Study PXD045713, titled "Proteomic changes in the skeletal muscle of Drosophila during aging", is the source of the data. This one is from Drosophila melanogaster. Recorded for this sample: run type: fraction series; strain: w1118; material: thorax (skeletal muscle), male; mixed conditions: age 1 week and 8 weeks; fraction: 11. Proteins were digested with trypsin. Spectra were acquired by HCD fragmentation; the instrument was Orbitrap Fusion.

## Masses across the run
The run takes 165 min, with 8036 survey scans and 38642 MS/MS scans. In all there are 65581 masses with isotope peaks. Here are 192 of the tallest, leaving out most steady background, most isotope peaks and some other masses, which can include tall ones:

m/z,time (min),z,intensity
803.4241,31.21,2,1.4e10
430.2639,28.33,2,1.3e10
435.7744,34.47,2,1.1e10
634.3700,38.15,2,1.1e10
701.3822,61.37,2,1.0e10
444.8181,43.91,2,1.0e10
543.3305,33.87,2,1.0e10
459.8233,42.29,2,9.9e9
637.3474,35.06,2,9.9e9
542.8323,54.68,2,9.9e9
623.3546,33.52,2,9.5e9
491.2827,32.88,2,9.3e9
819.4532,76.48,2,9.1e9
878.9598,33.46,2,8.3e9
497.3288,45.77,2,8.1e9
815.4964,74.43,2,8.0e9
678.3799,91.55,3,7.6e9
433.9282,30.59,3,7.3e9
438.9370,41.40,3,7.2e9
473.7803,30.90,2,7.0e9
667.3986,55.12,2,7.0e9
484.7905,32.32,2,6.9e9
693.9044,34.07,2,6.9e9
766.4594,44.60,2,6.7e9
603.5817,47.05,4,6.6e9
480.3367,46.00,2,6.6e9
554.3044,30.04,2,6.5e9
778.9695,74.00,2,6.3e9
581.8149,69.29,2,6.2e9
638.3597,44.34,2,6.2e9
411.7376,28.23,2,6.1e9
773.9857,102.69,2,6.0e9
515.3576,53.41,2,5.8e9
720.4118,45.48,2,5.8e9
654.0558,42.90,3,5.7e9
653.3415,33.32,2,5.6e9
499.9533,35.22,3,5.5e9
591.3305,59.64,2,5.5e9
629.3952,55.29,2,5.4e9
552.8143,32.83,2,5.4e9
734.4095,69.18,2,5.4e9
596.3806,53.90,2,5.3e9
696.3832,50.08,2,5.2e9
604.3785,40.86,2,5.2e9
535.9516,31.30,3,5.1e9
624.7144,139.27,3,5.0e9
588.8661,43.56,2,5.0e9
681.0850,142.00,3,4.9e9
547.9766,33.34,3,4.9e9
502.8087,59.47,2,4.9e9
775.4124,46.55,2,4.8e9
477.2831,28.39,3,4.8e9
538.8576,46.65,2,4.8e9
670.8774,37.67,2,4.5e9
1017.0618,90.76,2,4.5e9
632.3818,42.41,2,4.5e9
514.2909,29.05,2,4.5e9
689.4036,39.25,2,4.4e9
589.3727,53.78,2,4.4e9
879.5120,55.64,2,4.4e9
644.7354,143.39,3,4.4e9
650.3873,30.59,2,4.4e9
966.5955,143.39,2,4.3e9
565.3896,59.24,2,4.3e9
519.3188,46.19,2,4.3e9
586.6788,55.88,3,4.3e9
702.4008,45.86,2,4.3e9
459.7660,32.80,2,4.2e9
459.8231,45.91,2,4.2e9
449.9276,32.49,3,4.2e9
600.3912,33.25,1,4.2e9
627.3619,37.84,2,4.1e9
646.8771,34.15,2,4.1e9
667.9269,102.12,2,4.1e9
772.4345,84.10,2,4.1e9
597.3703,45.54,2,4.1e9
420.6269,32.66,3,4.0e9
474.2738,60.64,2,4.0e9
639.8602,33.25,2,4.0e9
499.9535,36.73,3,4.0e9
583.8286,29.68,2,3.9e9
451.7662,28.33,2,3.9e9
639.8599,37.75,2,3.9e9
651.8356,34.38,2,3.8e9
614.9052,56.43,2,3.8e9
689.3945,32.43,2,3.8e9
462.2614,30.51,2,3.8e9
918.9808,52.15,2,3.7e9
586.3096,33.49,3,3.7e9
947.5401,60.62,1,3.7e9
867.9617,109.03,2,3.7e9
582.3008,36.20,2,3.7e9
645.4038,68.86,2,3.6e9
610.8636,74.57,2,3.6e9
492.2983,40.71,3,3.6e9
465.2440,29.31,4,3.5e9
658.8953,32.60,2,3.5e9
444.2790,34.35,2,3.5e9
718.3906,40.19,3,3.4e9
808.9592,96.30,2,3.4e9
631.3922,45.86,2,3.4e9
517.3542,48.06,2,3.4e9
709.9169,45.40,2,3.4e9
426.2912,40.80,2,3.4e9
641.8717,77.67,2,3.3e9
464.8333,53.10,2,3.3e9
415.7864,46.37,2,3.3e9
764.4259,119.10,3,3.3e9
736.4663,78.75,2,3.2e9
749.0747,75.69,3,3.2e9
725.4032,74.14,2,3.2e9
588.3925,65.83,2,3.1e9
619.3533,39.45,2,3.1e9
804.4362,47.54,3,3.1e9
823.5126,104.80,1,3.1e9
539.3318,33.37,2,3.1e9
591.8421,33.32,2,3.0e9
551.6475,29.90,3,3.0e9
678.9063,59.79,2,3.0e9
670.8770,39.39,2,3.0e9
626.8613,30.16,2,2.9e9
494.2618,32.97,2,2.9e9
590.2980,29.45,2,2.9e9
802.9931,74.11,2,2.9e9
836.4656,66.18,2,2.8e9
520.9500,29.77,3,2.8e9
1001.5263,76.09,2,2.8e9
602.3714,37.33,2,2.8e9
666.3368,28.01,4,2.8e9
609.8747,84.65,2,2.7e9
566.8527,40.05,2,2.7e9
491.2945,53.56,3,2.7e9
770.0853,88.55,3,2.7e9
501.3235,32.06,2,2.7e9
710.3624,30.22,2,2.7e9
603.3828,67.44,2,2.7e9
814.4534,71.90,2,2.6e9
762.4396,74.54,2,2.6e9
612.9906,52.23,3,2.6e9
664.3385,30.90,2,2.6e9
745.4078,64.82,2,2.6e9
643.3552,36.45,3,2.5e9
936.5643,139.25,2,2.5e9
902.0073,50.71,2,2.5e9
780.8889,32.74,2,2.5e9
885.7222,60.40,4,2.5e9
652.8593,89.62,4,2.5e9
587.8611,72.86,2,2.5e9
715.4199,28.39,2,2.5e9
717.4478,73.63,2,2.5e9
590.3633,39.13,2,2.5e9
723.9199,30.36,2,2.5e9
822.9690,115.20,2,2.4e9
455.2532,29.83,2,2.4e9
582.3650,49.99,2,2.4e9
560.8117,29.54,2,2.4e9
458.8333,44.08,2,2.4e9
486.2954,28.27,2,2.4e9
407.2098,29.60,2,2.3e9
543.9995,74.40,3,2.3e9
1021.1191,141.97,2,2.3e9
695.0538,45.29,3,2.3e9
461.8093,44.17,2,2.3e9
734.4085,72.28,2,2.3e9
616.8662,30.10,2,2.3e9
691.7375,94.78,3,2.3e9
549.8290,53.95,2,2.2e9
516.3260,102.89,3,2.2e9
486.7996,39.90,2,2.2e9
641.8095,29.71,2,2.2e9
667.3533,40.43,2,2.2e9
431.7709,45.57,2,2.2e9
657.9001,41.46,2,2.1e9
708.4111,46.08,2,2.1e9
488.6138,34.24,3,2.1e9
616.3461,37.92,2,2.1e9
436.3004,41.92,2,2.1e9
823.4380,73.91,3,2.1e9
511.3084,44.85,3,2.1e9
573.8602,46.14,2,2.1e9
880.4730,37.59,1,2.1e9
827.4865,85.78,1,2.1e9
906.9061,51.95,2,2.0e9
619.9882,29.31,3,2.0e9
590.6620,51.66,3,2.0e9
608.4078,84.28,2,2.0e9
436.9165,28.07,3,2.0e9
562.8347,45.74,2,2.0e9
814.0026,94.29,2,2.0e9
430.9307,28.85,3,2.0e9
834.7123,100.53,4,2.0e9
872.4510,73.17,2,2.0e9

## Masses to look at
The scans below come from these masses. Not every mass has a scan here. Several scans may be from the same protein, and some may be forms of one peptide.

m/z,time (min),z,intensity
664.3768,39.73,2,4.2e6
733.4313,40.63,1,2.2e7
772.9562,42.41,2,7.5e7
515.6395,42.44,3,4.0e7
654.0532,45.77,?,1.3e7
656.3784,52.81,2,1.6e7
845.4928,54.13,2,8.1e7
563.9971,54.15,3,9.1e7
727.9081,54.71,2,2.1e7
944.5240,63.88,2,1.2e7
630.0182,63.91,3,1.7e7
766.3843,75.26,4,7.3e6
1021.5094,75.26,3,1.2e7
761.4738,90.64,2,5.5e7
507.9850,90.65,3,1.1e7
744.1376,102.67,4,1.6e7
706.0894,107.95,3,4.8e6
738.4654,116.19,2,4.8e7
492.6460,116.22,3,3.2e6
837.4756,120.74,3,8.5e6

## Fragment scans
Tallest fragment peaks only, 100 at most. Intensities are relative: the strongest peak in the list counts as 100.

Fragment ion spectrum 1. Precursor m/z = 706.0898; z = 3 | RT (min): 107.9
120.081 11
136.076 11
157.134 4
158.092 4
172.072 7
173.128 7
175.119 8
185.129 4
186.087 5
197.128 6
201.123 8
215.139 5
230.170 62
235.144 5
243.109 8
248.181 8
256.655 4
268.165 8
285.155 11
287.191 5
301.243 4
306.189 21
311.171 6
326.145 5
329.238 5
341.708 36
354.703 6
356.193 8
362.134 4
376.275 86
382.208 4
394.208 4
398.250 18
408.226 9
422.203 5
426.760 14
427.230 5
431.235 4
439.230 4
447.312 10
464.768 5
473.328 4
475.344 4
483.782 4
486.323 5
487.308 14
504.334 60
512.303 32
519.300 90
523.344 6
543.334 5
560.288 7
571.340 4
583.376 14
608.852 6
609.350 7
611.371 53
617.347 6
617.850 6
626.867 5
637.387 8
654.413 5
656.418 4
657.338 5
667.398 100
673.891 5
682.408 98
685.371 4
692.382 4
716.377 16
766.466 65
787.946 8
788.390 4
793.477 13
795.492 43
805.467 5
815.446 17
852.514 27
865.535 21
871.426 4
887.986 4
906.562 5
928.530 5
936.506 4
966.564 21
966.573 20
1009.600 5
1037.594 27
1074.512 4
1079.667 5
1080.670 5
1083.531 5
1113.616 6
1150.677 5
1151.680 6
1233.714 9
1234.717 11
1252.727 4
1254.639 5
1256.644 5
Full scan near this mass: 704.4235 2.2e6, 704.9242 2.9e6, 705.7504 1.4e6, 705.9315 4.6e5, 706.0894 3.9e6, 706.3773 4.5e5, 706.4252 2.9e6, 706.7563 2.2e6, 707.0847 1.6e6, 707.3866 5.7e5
Rank 1: [+229.1629]-GPQVALGNALTVVYQK[+229.1629]
Confidence: confident
Protein: Drosophila dodeca-satellite protein 1 (Dp1, Q9U982)
Fragment assignments: 136.076 (immonium Y) | 157.134 (int AL-CO) | 158.092 (int NA-CO) | 172.072 (int GN) | 173.128 (int TV-CO) | 185.129 (int AL) | 186.087 (int NA) | 197.128 (int LT-H2O) | 201.123 (int TV) | 215.139 (int LT) | 230.170 (tag ion) | 243.109 (int GNA) | 285.155 (int LGN) | 287.191 (b1) | 356.193 (int ALGN) | 376.275 (y1) | 486.323 (y2-H2O) | 487.308 (y2-NH3) | 504.334 (y2) | 512.303 (b3) | 583.376 (a4) | 611.371 (b4) | 654.413 (a5) | 667.398 (y3) | 682.408 (b5) | 766.466 (y4) | 795.492 (b6) | 852.514 (b7) | 865.535 (y5) | 966.564 (b8) | 966.573 (y6) | 1009.600 (a9) | 1037.594 (b9) | 1079.667 (y7) | 1080.670 (y7 M+1) | 1150.677 (b10) | 1151.680 (b10 M+1) | 1233.714 (b11-H2O) | 1234.717 (b11-H2O M+1)

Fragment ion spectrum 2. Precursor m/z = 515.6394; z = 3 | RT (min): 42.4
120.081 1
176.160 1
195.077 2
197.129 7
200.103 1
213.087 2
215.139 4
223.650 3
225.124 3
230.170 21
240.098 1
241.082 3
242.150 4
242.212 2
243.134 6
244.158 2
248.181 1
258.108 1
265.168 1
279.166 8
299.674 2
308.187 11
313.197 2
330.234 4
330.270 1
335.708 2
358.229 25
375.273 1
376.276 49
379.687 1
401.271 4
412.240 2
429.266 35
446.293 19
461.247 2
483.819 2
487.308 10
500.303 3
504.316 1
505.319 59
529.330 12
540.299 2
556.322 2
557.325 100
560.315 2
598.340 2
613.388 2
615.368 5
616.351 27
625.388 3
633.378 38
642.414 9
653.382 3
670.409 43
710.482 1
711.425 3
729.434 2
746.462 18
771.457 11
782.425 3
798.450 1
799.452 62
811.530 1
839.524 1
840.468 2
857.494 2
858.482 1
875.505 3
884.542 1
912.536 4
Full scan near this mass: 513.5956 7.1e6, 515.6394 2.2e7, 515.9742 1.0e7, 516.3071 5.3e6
Rank 1: [+229.1629]-QAQLELQEK[+229.1629]
Confidence: confident
Protein: Drosophila dodeca-satellite protein 1 (Dp1, Q9U982)
Fragment assignments: 200.103 (int AQ) | 215.139 (int LE-CO) | 225.124 (int LE-H2O) | 230.170 (tag ion) | 240.098 (int QE-H2O) | 242.150 (int QL) | 243.134 (int LE) | 244.158 (y2-H2O 2+) | 258.108 (int QE) | 308.187 (y3-H2O 2+) | 330.234 (a1) | 358.229 (b1) | 376.276 (y1) | 401.271 (a2) | 412.240 (b2-NH3) | 429.266 (b2) | 487.308 (y2-H2O) | 505.319 (y2) | 529.330 (a3) | 540.299 (b3-NH3) | 557.325 (b3) | 615.368 (y3-H2O) | 616.351 (y3-NH3) | 633.378 (y3) | 642.414 (a4) | 653.382 (b4-NH3) | 670.409 (b4) | 729.434 (y4-NH3) | 746.462 (y4) | 771.457 (a5) | 782.425 (b5-NH3) | 799.452 (b5) | 857.494 (y5-H2O) | 858.482 (y5-NH3) | 875.505 (y5) | 884.542 (a6) | 912.536 (b6)

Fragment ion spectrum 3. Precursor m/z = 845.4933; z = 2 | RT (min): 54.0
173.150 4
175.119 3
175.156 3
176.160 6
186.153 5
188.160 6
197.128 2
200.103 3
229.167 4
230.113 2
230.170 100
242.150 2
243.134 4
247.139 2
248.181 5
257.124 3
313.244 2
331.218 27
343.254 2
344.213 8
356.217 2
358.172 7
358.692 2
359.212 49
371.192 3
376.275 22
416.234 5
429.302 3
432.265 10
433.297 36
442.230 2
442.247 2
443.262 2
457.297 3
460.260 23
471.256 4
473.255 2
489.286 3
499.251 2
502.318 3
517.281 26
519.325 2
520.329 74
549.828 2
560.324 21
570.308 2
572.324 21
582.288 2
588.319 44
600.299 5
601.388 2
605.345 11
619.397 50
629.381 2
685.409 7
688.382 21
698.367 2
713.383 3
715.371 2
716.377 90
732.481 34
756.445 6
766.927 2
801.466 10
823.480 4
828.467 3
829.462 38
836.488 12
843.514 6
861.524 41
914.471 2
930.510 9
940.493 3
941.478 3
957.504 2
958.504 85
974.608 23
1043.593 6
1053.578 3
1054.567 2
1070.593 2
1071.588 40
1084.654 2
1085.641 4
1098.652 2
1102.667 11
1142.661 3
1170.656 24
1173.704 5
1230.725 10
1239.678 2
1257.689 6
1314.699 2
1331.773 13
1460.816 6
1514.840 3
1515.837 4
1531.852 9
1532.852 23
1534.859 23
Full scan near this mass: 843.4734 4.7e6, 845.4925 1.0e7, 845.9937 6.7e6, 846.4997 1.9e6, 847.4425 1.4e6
Rank 1: [+229.1629]-ETGAQIEIVSGK[+229.1629]
Confidence: confident
Protein: Drosophila dodeca-satellite protein 1 (Dp1, Q9U982)
Fragment assignments: 200.103 (int AQ) | 230.113 (int TGA) | 230.170 (tag ion) | 242.150 (int QI) | 243.134 (int IE) | 257.124 (int GAQ) | 331.218 (a1) | 356.217 (int IEI) | 358.172 (int TGAQ) | 359.212 (b1) | 371.192 (int QIE) | 376.275 (y1) | 432.265 (a2) | 433.297 (y2) | 442.230 (int AQIE) | 442.247 (b2-H2O) | 460.260 (b2) | 489.286 (a3) | 502.318 (y3-H2O) | 517.281 (b3) | 520.329 (y3) | 560.324 (a4) | 570.308 (b4-H2O) | 588.319 (b4) | 601.388 (y4-H2O) | 619.397 (y4) | 688.382 (a5) | 698.367 (b5-H2O) | 716.377 (b5) | 732.481 (y5) | 801.466 (a6) | 829.462 (b6) | 836.488 (precursor-H2O 2+) | 843.514 (y6-H2O) | 861.524 (y6) | 930.510 (a7) | 940.493 (b7-H2O) | 941.478 (b7-NH3) | 958.504 (b7) | 974.608 (y7) | 1043.593 (a8) | 1053.578 (b8-H2O) | 1054.567 (b8-NH3) | 1071.588 (b8) | 1084.654 (y8-H2O) | 1085.641 (y8-NH3) | 1102.667 (y8) | 1142.661 (a9) | 1170.656 (b9) | 1173.704 (y9) | 1230.725 (y10) | 1239.678 (b10-H2O) | 1257.689 (b10) | 1314.699 (b11) | 1331.773 (y11)

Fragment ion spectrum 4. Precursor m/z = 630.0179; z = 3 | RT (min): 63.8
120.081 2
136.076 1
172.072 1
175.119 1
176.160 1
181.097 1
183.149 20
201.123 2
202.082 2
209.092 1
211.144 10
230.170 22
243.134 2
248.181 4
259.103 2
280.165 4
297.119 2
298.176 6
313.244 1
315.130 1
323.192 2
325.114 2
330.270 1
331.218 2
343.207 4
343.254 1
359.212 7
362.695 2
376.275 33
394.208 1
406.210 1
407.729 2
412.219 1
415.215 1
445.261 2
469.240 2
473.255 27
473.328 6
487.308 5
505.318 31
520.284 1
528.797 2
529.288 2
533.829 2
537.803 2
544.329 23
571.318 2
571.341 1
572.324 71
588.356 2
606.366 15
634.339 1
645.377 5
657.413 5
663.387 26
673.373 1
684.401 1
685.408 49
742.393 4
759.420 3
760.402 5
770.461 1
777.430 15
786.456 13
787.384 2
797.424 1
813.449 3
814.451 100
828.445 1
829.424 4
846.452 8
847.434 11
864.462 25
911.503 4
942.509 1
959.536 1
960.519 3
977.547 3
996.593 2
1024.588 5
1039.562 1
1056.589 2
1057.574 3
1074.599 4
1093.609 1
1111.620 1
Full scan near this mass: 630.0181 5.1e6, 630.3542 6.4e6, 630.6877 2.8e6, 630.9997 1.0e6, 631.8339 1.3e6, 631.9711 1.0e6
Rank 1: [+229.1629]-ENVLEPLSNGTEK[+229.1629]
Confidence: confident
Protein: DNA topoisomerase 2 (Top2, P15348)
Fragment assignments: 172.072 (int NG) | 183.149 (int PL-CO) | 201.123 (int LS) | 202.082 (int SN) | 211.144 (int PL) | 230.170 (tag ion) | 243.134 (int LE) | 259.103 (int SNG) | 280.165 (int PLS-H2O) | 298.176 (int PLS) | 323.192 (y4-H2O 2+) | 331.218 (a1) | 359.212 (b1) | 376.275 (y1) | 412.219 (int PLSN) | 445.261 (a2) | 469.240 (int PLSNG) | 473.255 (b2) | 487.308 (y2-H2O) | 505.318 (y2) | 528.797 (y8-H2O 2+) | 529.288 (y8-NH3 2+) | 537.803 (y8 2+) | 544.329 (a3) | 572.324 (b3) | 588.356 (y3-H2O) | 606.366 (y3) | 645.377 (y4-H2O) | 657.413 (a4) | 663.387 (y4) | 685.408 (b4) | 759.420 (y5-H2O) | 760.402 (y5-NH3) | 777.430 (y5) | 786.456 (a5) | 797.424 (b5-NH3) | 814.451 (b5) | 846.452 (y6-H2O) | 847.434 (y6-NH3) | 864.462 (y6) | 911.503 (b6) | 959.536 (y7-H2O) | 960.519 (y7-NH3) | 977.547 (y7) | 996.593 (a7) | 1024.588 (b7) | 1056.589 (y8-H2O) | 1057.574 (y8-NH3) | 1074.599 (y8) | 1093.609 (b8-H2O) | 1111.620 (b8)

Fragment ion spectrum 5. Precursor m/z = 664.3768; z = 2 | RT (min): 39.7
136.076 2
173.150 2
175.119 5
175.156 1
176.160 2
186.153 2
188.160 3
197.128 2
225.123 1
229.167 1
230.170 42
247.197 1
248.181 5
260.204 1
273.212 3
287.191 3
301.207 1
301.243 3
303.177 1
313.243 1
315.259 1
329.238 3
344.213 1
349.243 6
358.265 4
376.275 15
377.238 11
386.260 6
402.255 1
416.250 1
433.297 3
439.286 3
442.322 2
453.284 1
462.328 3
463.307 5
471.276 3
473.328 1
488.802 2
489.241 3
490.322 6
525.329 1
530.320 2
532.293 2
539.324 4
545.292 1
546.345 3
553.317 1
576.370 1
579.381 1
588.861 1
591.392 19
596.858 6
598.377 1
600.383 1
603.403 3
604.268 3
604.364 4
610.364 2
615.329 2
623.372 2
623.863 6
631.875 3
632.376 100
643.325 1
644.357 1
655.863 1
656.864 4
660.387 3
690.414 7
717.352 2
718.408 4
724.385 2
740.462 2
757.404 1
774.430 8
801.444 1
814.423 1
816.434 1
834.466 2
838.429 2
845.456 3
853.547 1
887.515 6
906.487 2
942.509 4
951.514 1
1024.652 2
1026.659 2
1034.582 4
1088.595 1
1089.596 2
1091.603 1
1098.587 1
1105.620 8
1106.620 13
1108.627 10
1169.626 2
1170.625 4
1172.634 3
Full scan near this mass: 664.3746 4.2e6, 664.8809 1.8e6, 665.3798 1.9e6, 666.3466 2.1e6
Rank 1: [+229.1629]-FINNM[+15.9949]SK[+229.1629]
Confidence: fairly confident
Protein: DNA topoisomerase 2 (Top2, P15348)
Fragment assignments: 230.170 (tag ion) | 349.243 (a1) | 358.265 (y1-H2O) | 376.275 (y1) | 377.238 (b1) | 462.328 (a2) | 463.307 (y2) | 490.322 (b2) | 546.345 (y3-CH4SO) | 576.370 (a3) | 604.364 (b3) | 632.376 (precursor-CH4SO 2+) | 655.863 (precursor-NH3 2+) | 660.387 (y4-CH4SO) | 690.414 (a4) | 718.408 (b4) | 724.385 (y4) | 774.430 (y5-CH4SO) | 801.444 (b5-CH4SO) | 838.429 (y5) | 887.515 (y6-CH4SO) | 951.514 (y6)

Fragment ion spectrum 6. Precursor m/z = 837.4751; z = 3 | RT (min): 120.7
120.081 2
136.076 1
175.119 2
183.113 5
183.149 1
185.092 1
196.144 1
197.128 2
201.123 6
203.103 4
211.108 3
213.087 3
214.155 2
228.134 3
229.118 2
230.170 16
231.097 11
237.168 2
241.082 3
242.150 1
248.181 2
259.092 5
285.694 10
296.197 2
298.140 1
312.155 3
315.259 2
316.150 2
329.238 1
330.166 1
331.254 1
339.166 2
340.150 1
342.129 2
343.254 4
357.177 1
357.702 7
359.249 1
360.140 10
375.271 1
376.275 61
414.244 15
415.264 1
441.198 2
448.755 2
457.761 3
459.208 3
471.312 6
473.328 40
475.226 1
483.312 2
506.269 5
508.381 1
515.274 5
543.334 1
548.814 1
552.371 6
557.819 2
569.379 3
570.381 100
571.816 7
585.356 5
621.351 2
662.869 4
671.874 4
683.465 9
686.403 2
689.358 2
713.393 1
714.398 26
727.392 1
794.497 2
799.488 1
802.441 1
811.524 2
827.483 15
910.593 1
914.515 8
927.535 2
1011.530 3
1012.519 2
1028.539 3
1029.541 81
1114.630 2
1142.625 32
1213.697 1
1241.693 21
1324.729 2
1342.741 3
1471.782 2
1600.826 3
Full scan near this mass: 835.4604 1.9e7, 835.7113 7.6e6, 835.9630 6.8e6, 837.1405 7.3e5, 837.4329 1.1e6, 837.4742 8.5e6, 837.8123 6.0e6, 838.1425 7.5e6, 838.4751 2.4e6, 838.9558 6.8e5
Rank 1: [+229.1629]-IQNELSDIVTEEVQIPPK[+229.1629]
Confidence: confident
Protein: Drosophila dodeca-satellite protein 1 (Dp1, Q9U982)
Fragment assignments: 183.113 (int LS-H2O) | 201.123 (int LS) | 203.103 (int TE-CO) | 213.087 (int TE-H2O) | 214.155 (int QI-CO) | 228.134 (int VQ) | 229.118 (int DI) | 230.170 (tag ion) | 231.097 (int TE) | 237.168 (y2 2+) | 241.082 (int EE-H2O) | 242.150 (int QI) | 259.092 (int EE) | 285.694 (y3 2+) | 298.140 (int LSD-H2O) | 312.155 (int ELS-H2O) | 315.259 (a1) | 316.150 (int LSD) | 330.166 (int ELS) | 339.166 (int NEL-H2O) | 342.129 (int TEE-H2O) | 343.254 (b1) | 357.177 (int NEL) | 359.249 (y1-NH3) | 360.140 (int TEE) | 376.275 (y1) | 459.208 (int VTEE) | 471.312 (b2) | 473.328 (y2) | 552.371 (y3-H2O) | 570.381 (y3) | 585.356 (b3) | 683.465 (y4) | 686.403 (a4) | 714.398 (b4) | 794.497 (y5-NH3) | 799.488 (a5) | 811.524 (y5) | 827.483 (b5) | 910.593 (y6) | 914.515 (b6) | 1011.530 (b7-H2O) | 1012.519 (b7-NH3) | 1029.541 (b7) | 1114.630 (a8) | 1142.625 (b8) | 1213.697 (a9) | 1241.693 (b9) | 1324.729 (b10-H2O) | 1342.741 (b10) | 1471.782 (b11) | 1600.826 (b12)

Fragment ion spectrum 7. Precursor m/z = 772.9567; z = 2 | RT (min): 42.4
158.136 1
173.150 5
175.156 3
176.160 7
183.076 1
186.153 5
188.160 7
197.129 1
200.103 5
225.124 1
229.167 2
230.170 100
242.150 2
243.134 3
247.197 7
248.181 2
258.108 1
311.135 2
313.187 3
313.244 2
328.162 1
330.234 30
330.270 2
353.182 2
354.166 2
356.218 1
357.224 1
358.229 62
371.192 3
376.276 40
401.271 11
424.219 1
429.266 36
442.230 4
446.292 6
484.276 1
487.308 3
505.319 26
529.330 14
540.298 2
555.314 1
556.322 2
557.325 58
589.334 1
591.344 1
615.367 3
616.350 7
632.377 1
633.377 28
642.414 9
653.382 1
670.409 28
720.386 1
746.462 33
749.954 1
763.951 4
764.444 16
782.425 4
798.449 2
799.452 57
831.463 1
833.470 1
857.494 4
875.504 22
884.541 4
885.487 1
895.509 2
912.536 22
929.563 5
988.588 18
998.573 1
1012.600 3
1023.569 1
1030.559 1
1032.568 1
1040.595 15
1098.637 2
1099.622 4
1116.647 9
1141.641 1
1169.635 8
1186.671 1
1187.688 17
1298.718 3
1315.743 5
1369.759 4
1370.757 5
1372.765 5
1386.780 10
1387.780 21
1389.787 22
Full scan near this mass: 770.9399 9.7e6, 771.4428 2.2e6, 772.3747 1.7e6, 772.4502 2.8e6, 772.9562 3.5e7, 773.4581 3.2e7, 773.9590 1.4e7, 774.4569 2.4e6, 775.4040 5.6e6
Same neutral mass as scan 2, at another charge and at about the same time. Recurring here: that scan's b4, b5, b6, y1, y2, y3, y4 and y5.
Rank 1: [+229.1629]-QAQLELQEK[+229.1629]
Confidence: confident
Protein: Drosophila dodeca-satellite protein 1 (Dp1, Q9U982)
Fragment assignments: 200.103 (int AQ) | 225.124 (int LE-H2O) | 230.170 (tag ion) | 242.150 (int QL) | 243.134 (int LE) | 258.108 (int QE) | 313.187 (int AQL) | 330.234 (a1) | 353.182 (int QLE-H2O) | 356.218 (int LEL) | 358.229 (b1) | 371.192 (int QLE) | 376.276 (y1) | 401.271 (a2) | 429.266 (b2) | 442.230 (int AQLE) | 484.276 (int QLEL) | 487.308 (y2-H2O) | 505.319 (y2) | 529.330 (a3) | 540.298 (b3-NH3) | 557.325 (b3) | 615.367 (y3-H2O) | 616.350 (y3-NH3) | 633.377 (y3) | 642.414 (a4) | 653.382 (b4-NH3) | 670.409 (b4) | 746.462 (y4) | 763.951 (precursor-H2O 2+) | 764.444 (precursor-NH3 2+) | 782.425 (b5-NH3) | 799.452 (b5) | 857.494 (y5-H2O) | 875.504 (y5) | 884.541 (a6) | 895.509 (b6-NH3) | 912.536 (b6) | 988.588 (y6) | 1012.600 (a7) | 1023.569 (b7-NH3) | 1040.595 (b7) | 1098.637 (y7-H2O) | 1099.622 (y7-NH3) | 1116.647 (y7) | 1141.641 (a8) | 1169.635 (b8) | 1187.688 (y8)

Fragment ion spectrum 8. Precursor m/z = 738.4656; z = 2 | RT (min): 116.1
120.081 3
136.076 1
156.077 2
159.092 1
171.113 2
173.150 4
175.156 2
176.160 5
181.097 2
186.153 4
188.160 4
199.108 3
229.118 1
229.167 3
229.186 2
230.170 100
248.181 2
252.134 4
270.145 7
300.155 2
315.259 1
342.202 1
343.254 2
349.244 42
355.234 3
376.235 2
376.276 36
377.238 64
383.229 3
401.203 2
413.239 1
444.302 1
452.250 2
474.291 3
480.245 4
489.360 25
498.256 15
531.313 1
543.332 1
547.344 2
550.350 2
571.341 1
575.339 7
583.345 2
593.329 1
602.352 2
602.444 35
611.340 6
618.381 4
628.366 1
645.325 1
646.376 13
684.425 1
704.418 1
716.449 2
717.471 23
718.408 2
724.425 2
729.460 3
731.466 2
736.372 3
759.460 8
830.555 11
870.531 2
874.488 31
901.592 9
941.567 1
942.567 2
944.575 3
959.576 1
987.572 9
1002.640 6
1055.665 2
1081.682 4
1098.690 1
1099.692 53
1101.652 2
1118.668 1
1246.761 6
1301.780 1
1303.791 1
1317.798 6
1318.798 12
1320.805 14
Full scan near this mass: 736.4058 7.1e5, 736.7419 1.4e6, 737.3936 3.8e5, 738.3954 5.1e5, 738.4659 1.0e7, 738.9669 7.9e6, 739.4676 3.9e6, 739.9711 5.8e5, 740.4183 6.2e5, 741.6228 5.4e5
Rank 1: [+229.1629]-FPTAIDILK[+229.1629]
Confidence: confident
Protein: DNA topoisomerase 2 (Top2, P15348)
Fragment assignments: 120.081 (immonium F) | 171.113 (int PT-CO) | 181.097 (int PT-H2O) | 199.108 (int PT) | 229.118 (int ID) | 230.170 (tag ion) | 252.134 (int PTA-H2O) | 270.145 (int PTA) | 300.155 (int AID) | 342.202 (int IDI) | 349.244 (a1) | 376.276 (y1) | 377.238 (b1) | 383.229 (int PTAI) | 401.203 (int TAID) | 413.239 (int AIDI) | 474.291 (b2) | 489.360 (y2) | 498.256 (int PTAID) | 547.344 (a3) | 550.350 (y8 2+) | 575.339 (b3) | 602.444 (y3) | 611.340 (int PTAIDI) | 618.381 (a4) | 628.366 (b4-H2O) | 646.376 (b4) | 717.471 (y4) | 729.460 (precursor-H2O 2+) | 731.466 (a5) | 759.460 (b5) | 830.555 (y5) | 874.488 (b6) | 901.592 (y6) | 959.576 (a7) | 987.572 (b7) | 1002.640 (y7) | 1081.682 (y8-H2O) | 1099.692 (y8)

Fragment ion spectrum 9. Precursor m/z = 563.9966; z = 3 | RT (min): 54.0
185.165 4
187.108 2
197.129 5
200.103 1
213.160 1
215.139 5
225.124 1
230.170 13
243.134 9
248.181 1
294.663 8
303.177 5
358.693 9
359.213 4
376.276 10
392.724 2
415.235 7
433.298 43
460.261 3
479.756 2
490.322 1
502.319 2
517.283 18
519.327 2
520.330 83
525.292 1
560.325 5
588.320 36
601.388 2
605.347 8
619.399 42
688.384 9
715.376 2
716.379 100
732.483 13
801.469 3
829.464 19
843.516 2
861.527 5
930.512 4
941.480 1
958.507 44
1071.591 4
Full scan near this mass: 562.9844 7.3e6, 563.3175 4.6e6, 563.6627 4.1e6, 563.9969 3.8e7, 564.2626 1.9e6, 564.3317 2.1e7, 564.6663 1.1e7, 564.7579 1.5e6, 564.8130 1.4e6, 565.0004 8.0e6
The same neutral mass as scan 3, in a different charge state and at about the same time. Shared peaks include scan 3's b7, b8, y1, y2, y3, y4, y5 and y6.
Rank 1: [+229.1629]-ETGAQIEIVSGK[+229.1629]
Confidence: confident
Protein: Drosophila dodeca-satellite protein 1 (Dp1, Q9U982)
Fragment assignments: 185.165 (int IV-CO) | 187.108 (int VS) | 200.103 (int AQ) | 213.160 (int IV) | 215.139 (int IE-CO) | 225.124 (int IE-H2O) | 230.170 (tag ion) | 243.134 (int IE) | 359.213 (b1) | 376.276 (y1) | 433.298 (y2) | 460.261 (b2) | 502.319 (y3-H2O) | 517.283 (b3) | 520.330 (y3) | 560.325 (a4) | 588.320 (b4) | 601.388 (y4-H2O) | 619.399 (y4) | 688.384 (a5) | 716.379 (b5) | 732.483 (y5) | 801.469 (a6) | 829.464 (b6) | 843.516 (y6-H2O) | 861.527 (y6) | 930.512 (a7) | 941.480 (b7-NH3) | 958.507 (b7) | 1071.591 (b8)

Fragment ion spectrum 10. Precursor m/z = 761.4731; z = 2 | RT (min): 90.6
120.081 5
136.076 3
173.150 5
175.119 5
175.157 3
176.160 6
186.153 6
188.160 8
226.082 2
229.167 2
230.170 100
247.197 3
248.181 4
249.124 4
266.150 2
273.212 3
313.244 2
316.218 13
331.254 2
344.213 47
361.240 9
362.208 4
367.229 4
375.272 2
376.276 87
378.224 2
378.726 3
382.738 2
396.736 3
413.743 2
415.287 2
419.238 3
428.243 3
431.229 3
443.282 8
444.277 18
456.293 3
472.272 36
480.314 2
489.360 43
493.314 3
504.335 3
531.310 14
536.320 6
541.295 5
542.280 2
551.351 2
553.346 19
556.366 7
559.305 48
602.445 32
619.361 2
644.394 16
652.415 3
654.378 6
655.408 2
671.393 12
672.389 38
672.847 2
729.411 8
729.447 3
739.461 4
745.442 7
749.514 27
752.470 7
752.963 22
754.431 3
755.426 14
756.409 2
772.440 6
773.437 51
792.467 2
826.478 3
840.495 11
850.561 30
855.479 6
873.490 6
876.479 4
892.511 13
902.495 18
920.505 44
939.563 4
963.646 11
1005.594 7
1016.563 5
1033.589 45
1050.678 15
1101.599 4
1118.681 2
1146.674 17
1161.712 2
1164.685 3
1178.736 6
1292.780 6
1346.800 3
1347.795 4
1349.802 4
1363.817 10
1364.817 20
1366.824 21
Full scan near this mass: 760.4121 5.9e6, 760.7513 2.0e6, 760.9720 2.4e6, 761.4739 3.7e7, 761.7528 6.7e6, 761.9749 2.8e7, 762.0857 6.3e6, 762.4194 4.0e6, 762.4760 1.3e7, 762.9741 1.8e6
Rank 1: [+229.1629]-NQSLTFLIK[+229.1629]
Confidence: confident
Protein: Drosophila dodeca-satellite protein 1 (Dp1, Q9U982)
Fragment assignments: 120.081 (immonium F) | 230.170 (tag ion) | 249.124 (int TF) | 316.218 (a1) | 344.213 (b1) | 362.208 (int LTF) | 376.276 (y1) | 444.277 (a2) | 472.272 (b2) | 489.360 (y2) | 531.310 (a3) | 541.295 (b3-H2O) | 542.280 (b3-NH3) | 559.305 (b3) | 602.445 (y3) | 644.394 (a4) | 654.378 (b4-H2O) | 672.389 (b4) | 745.442 (a5) | 749.514 (y4) | 752.470 (precursor-H2O 2+) | 752.963 (precursor-NH3 2+) | 755.426 (b5-H2O) | 756.409 (b5-NH3) | 773.437 (b5) | 850.561 (y5) | 892.511 (a6) | 902.495 (b6-H2O) | 920.505 (b6) | 963.646 (y6) | 1005.594 (a7) | 1016.563 (b7-NH3) | 1033.589 (b7) | 1050.678 (y7) | 1118.681 (a8) | 1146.674 (b8) | 1161.712 (y8-NH3) | 1178.736 (y8)
Probably co-isolated: [+229.1629]-NVIDTTLDNEVSTVPPAIR [z=3] - 175.119 (y1) | 443.282 (b2) | 456.293 (y4) | 553.346 (y5) | 556.366 (b3) | 652.415 (y6) | 671.393 (b4) | 772.440 (b5) | 840.495 (y8) | 873.490 (b6) | 939.563 (y9) | 1101.599 (b8)

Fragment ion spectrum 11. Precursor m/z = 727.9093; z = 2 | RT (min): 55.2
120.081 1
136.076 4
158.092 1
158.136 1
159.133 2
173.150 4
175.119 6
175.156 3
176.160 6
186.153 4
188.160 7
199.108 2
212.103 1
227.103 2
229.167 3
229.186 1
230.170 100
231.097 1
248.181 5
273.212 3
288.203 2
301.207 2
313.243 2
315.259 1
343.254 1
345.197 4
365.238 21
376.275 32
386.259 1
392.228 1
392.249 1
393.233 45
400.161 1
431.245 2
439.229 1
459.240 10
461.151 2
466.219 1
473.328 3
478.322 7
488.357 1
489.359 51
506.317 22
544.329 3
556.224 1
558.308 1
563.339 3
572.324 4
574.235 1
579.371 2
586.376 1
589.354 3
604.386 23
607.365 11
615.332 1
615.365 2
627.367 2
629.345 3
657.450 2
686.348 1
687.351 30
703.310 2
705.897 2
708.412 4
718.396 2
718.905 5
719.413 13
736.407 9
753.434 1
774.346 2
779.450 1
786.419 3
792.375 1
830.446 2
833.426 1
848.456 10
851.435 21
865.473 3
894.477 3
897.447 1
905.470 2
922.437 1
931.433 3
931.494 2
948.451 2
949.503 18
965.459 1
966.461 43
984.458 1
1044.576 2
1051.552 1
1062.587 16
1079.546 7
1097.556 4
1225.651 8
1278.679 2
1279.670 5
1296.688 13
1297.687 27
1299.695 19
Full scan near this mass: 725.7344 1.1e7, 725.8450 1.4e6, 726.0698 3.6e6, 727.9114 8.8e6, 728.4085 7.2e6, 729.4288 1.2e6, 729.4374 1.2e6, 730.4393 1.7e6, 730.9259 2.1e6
Rank 1: [+229.1629]-YLTEDDLK[+229.1629]
Confidence: confident
Protein: DNA topoisomerase 2 (Top2, P15348)
Fragment assignments: 136.076 (immonium Y) | 230.170 (tag ion) | 231.097 (int TE) | 365.238 (a1) | 376.275 (y1) | 393.233 (b1) | 461.151 (int TEDD) | 478.322 (a2) | 489.359 (y2) | 506.317 (b2) | 579.371 (a3) | 586.376 (y3-H2O) | 589.354 (b3-H2O) | 604.386 (y3) | 607.365 (b3) | 708.412 (a4) | 718.396 (b4-H2O) | 718.905 (precursor-H2O 2+) | 719.413 (y4) | 736.407 (b4) | 830.446 (y5-H2O) | 833.426 (b5-H2O) | 848.456 (y5) | 851.435 (b5) | 931.494 (y6-H2O) | 948.451 (b6-H2O) | 949.503 (y6) | 966.461 (b6) | 1044.576 (y7-H2O) | 1051.552 (a7) | 1062.587 (y7) | 1079.546 (b7)

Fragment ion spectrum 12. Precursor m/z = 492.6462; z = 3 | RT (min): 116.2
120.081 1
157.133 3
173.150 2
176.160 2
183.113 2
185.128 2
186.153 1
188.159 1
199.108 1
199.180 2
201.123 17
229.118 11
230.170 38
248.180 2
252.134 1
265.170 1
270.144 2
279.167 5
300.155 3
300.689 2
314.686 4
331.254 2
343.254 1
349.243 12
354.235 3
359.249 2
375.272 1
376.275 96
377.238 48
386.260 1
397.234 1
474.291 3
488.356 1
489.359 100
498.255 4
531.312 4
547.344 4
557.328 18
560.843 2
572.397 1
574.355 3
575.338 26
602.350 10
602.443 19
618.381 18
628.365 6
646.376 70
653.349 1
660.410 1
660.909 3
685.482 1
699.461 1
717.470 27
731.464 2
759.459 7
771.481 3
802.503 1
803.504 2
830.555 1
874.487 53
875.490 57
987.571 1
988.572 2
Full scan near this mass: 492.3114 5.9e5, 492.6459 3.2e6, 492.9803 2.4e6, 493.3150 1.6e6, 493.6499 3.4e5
The same neutral mass as scan 8, in a different charge state and at about the same time. Shared peaks include scan 8's b5, b6, b7, y1, y2, y3, y4 and y5.
Rank 1: [+229.1629]-FPTAIDILK[+229.1629]
Confidence: confident
Protein: DNA topoisomerase 2 (Top2, P15348)
Fragment assignments: 120.081 (immonium F) | 157.133 (int AI-CO) | 185.128 (int AI) | 199.108 (int PT) | 201.123 (int ID-CO) | 229.118 (int ID) | 230.170 (tag ion) | 252.134 (int PTA-H2O) | 270.144 (int PTA) | 300.155 (int AID) | 349.243 (a1) | 359.249 (y1-NH3) | 376.275 (y1) | 377.238 (b1) | 474.291 (b2) | 489.359 (y2) | 498.255 (int PTAID) | 547.344 (a3) | 557.328 (b3-H2O) | 575.338 (b3) | 602.443 (y3) | 618.381 (a4) | 628.365 (b4-H2O) | 646.376 (b4) | 699.461 (y4-H2O) | 717.470 (y4) | 731.464 (a5) | 759.459 (b5) | 830.555 (y5) | 874.487 (b6) | 875.490 (b6 M+1) | 987.571 (b7)

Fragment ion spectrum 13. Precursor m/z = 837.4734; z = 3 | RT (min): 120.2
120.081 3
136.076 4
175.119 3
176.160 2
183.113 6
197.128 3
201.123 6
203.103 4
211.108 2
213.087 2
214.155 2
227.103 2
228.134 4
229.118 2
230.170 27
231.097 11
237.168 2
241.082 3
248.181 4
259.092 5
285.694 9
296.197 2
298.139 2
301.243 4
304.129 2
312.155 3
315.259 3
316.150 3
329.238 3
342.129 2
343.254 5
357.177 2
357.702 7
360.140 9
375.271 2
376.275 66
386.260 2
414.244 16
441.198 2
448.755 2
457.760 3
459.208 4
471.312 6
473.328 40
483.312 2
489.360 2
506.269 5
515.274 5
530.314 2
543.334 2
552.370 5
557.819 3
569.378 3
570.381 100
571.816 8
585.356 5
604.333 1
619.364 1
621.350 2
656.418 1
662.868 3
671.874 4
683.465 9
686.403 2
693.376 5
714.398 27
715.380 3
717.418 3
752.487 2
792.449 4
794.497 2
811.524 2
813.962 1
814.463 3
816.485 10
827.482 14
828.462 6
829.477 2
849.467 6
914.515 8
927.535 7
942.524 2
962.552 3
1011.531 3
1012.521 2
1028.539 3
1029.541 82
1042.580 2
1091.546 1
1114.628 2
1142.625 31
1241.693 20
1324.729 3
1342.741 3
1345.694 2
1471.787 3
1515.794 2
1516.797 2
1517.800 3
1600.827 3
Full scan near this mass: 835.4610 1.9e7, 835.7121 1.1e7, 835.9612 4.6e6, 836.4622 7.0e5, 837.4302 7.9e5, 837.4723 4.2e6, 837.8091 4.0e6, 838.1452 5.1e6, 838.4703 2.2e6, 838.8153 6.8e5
The same precursor as scan 6. Shared peaks include scan 6's b12, y1, y2, y2 2+, y3, y3 2+, y4 and y5.
Rank 1: [+229.1629]-IQNELSDIVTEEVQIPPK[+229.1629]
Confidence: confident
Protein: Drosophila dodeca-satellite protein 1 (Dp1, Q9U982)
Fragment assignments: 183.113 (int LS-H2O) | 201.123 (int LS) | 203.103 (int TE-CO) | 213.087 (int TE-H2O) | 228.134 (int VQ) | 229.118 (int DI) | 230.170 (tag ion) | 231.097 (int TE) | 237.168 (y2 2+) | 241.082 (int EE-H2O) | 259.092 (int EE) | 285.694 (y3 2+) | 298.139 (int LSD-H2O) | 315.259 (a1) | 316.150 (int LSD) | 342.129 (int TEE-H2O) | 343.254 (b1) | 357.177 (int NEL) | 360.140 (int TEE) | 376.275 (y1) | 459.208 (int VTEE) | 471.312 (b2) | 473.328 (y2) | 552.370 (y3-H2O) | 570.381 (y3) | 585.356 (b3) | 683.465 (y4) | 686.403 (a4) | 714.398 (b4) | 794.497 (y5-NH3) | 811.524 (y5) | 827.482 (b5) | 914.515 (b6) | 1011.531 (b7-H2O) | 1012.521 (b7-NH3) | 1029.541 (b7) | 1114.628 (a8) | 1142.625 (b8) | 1241.693 (b9) | 1324.729 (b10-H2O) | 1342.741 (b10) | 1471.787 (b11) | 1600.827 (b12)

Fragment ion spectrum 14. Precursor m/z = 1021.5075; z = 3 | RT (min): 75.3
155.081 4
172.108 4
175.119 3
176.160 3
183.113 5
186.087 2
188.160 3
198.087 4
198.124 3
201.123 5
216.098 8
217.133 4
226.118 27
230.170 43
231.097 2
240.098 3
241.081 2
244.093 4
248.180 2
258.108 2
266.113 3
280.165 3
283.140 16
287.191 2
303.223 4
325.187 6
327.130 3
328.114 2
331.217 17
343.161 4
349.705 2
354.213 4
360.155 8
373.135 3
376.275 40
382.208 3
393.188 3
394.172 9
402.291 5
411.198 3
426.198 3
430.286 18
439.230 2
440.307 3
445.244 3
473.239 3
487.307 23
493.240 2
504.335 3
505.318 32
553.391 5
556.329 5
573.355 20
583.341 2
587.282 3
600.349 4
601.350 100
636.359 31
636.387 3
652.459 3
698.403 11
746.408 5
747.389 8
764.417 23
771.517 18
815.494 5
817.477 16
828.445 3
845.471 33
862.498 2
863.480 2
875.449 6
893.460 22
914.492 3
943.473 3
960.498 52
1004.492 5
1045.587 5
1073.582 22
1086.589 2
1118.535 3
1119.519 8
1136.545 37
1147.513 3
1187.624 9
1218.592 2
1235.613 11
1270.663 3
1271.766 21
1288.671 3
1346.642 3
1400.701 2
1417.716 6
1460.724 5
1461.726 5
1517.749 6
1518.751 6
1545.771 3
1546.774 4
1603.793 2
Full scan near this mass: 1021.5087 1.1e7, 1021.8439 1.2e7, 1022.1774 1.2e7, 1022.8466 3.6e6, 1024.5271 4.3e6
Rank 1: [+229.1629]-TVGNPFDLNTEQGPQVNEEQMEK[+229.1629]
Confidence: confident
Protein: aldehyde dehydrogenase (NAD(+)) (Q4QPQ0)
Fragment assignments: 155.081 (int GP) | 186.087 (int QG) | 198.087 (int NT-H2O) | 198.124 (int PQ-CO) | 216.098 (int NT) | 226.118 (int PQ) | 230.170 (tag ion) | 231.097 (int TE) | 240.098 (int EQ-H2O) | 244.093 (int NE) | 258.108 (int EQ) | 283.140 (int QGP) | 303.223 (a1) | 325.187 (int PQV) | 331.217 (b1) | 343.161 (int DLN) | 360.155 (int PFD) | 373.135 (int NEE) | 376.275 (y1) | 382.208 (int GPQV) | 402.291 (a2) | 411.198 (int QGPQ) | 430.286 (b2) | 439.230 (int PQVN) | 473.239 (int PFDL) | 487.307 (b3) | 505.318 (y2) | 573.355 (a4) | 583.341 (b4-H2O) | 587.282 (int PFDLN) | 601.350 (b4) | 636.359 (y3) | 698.403 (b5) | 746.408 (y4-H2O) | 747.389 (y4-NH3) | 764.417 (y4) | 817.477 (a6) | 828.445 (b6-NH3) | 845.471 (b6) | 875.449 (y5-H2O) | 893.460 (y5) | 943.473 (b7-NH3) | 960.498 (b7) | 1004.492 (y6-H2O) | 1045.587 (a8) | 1073.582 (b8) | 1118.535 (y7-H2O) | 1119.519 (y7-NH3) | 1136.545 (y7) | 1187.624 (b9) | 1218.592 (y8-NH3) | 1235.613 (y8) | 1270.663 (b10-H2O) | 1288.671 (b10) | 1346.642 (y9-NH3) | 1400.701 (b11-NH3) | 1417.716 (b11) | 1460.724 (y10) | 1461.726 (y10 M+1) | 1517.749 (y11) | 1518.751 (y11 M+1) | 1545.771 (b12) | 1546.774 (b12 M+1)

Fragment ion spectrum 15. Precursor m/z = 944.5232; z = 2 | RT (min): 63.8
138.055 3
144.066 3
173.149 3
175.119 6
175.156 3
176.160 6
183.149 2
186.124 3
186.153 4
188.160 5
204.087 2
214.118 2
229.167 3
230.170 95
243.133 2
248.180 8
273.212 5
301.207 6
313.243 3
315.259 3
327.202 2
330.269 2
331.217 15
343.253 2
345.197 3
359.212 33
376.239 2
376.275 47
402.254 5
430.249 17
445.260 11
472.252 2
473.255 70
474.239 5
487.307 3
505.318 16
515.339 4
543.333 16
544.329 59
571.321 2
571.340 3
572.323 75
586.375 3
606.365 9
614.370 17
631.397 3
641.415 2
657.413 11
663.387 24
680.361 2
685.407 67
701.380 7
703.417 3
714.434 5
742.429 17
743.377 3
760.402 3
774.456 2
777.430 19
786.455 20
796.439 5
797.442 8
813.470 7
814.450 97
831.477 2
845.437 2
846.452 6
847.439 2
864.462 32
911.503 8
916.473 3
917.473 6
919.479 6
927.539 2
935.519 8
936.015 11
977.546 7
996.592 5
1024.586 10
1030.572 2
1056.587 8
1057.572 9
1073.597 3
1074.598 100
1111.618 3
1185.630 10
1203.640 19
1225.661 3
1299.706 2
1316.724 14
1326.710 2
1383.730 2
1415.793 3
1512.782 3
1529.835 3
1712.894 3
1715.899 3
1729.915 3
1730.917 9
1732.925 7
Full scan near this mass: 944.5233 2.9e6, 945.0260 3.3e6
Same neutral mass as scan 4, at another charge and at about the same time. The peaks in common include scan 4's y1, y2, y3, y4, y5, y6, y7 and y8.
Rank 1: [+229.1629]-ENVLEPLSNGTEK[+229.1629]
Confidence: confident
Protein: DNA topoisomerase 2 (Top2, P15348)
Fragment assignments: 186.124 (int NV-CO) | 214.118 (int NV) | 230.170 (tag ion) | 243.133 (int LE) | 327.202 (int NVL) | 331.217 (a1) | 359.212 (b1) | 376.275 (y1) | 445.260 (a2) | 473.255 (b2) | 487.307 (y2-H2O) | 505.318 (y2) | 544.329 (a3) | 572.323 (b3) | 606.365 (y3) | 657.413 (a4) | 663.387 (y4) | 685.407 (b4) | 760.402 (y5-NH3) | 777.430 (y5) | 786.455 (a5) | 796.439 (b5-H2O) | 814.450 (b5) | 846.452 (y6-H2O) | 847.439 (y6-NH3) | 864.462 (y6) | 911.503 (b6) | 935.519 (precursor-H2O 2+) | 936.015 (precursor-NH3 2+) | 977.546 (y7) | 996.592 (a7) | 1024.586 (b7) | 1056.587 (y8-H2O) | 1057.572 (y8-NH3) | 1074.598 (y8) | 1111.618 (b8) | 1185.630 (y9-H2O) | 1203.640 (y9) | 1225.661 (b9) | 1299.706 (y10-NH3) | 1316.724 (y10) | 1383.730 (b11) | 1415.793 (y11) | 1512.782 (b12) | 1529.835 (y12)

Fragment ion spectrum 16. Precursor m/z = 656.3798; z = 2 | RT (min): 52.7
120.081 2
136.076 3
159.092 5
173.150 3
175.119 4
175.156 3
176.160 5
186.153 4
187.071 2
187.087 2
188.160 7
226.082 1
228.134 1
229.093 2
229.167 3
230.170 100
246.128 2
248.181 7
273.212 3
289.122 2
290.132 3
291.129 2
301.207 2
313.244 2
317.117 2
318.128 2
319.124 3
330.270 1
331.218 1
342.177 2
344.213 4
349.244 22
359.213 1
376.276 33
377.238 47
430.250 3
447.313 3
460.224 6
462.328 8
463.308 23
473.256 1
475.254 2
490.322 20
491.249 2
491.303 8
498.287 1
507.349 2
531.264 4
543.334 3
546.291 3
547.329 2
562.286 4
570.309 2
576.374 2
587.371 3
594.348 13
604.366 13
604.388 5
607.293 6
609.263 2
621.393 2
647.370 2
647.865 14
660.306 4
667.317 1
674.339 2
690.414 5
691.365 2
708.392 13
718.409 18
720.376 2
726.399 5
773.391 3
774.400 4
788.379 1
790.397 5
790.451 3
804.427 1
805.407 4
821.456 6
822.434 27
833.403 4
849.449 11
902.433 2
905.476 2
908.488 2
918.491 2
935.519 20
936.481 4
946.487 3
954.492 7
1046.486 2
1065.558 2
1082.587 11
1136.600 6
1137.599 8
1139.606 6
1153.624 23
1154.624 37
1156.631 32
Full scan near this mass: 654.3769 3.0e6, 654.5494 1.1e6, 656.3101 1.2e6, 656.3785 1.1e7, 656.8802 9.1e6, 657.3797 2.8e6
Relative to scan 5, the neutral mass is about 15.99 Da lighter. The peaks in common include that scan's b1, b2, b3, b4, y1 and y2. Moved by the same mass: that scan's y4 to 708.392, y5 to 822.434, y6 to 935.519.
Rank 1: [+229.1629]-FINNMSK[+229.1629]
Confidence: confident
Protein: DNA topoisomerase 2 (Top2, P15348)
Fragment assignments: 120.081 (immonium F) | 228.134 (int IN) | 229.093 (int NN) | 230.170 (tag ion) | 342.177 (int INN) | 349.244 (a1) | 376.276 (y1) | 377.238 (b1) | 462.328 (a2) | 463.308 (y2) | 490.322 (b2) | 576.374 (a3) | 594.348 (y3) | 604.366 (b3) | 647.370 (precursor-H2O 2+) | 647.865 (precursor-NH3 2+) | 690.414 (a4) | 691.365 (y4-NH3) | 708.392 (y4) | 718.409 (b4) | 804.427 (y5-H2O) | 805.407 (y5-NH3) | 821.456 (a5) | 822.434 (y5) | 849.449 (b5) | 908.488 (a6) | 918.491 (y6-NH3) | 935.519 (y6) | 936.481 (b6)

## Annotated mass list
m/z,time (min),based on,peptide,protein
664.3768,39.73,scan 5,[+229.1629]-FINNM[+15.9949]SK[+229.1629],Top2
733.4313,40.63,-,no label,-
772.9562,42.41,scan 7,[+229.1629]-QAQLELQEK[+229.1629],Dp1
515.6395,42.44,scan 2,[+229.1629]-QAQLELQEK[+229.1629],Dp1
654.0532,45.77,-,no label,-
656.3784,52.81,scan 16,[+229.1629]-FINNMSK[+229.1629],Top2
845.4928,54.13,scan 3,[+229.1629]-ETGAQIEIVSGK[+229.1629],Dp1
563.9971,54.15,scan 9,[+229.1629]-ETGAQIEIVSGK[+229.1629],Dp1
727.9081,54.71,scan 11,[+229.1629]-YLTEDDLK[+229.1629],Top2
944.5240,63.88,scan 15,[+229.1629]-ENVLEPLSNGTEK[+229.1629],Top2
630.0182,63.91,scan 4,[+229.1629]-ENVLEPLSNGTEK[+229.1629],Top2
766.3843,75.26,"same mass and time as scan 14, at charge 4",[+229.1629]-TVGNPFDLNTEQGPQVNEEQMEK[+229.1629],aldehyde dehydrogenase (NAD(+)) (Q4QPQ0)
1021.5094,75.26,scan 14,[+229.1629]-TVGNPFDLNTEQGPQVNEEQMEK[+229.1629],aldehyde dehydrogenase (NAD(+)) (Q4QPQ0)
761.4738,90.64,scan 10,[+229.1629]-NQSLTFLIK[+229.1629],Dp1
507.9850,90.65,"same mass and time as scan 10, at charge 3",[+229.1629]-NQSLTFLIK[+229.1629],Dp1
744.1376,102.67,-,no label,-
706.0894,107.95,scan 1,[+229.1629]-GPQVALGNALTVVYQK[+229.1629],Dp1
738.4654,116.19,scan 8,[+229.1629]-FPTAIDILK[+229.1629],Top2
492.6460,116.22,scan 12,[+229.1629]-FPTAIDILK[+229.1629],Top2
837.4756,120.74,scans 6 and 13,[+229.1629]-IQNELSDIVTEEVQIPPK[+229.1629],Dp1

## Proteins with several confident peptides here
- Scans 1, 2, 3, 6, 7, 9, 10 and 13: 5 peptides of Drosophila dodeca-satellite protein 1 (Dp1, Q9U982). These scans cover residues 128-148, 363-378, 507-515 and 661-678 of its 1301 residues.
- Scans 4, 5, 8, 11, 12, 15 and 16: 4 peptides of DNA topoisomerase 2 (Top2, P15348). These scans cover residues 379-385, 502-509, 917-929 and 994-1002 of its 1447 residues.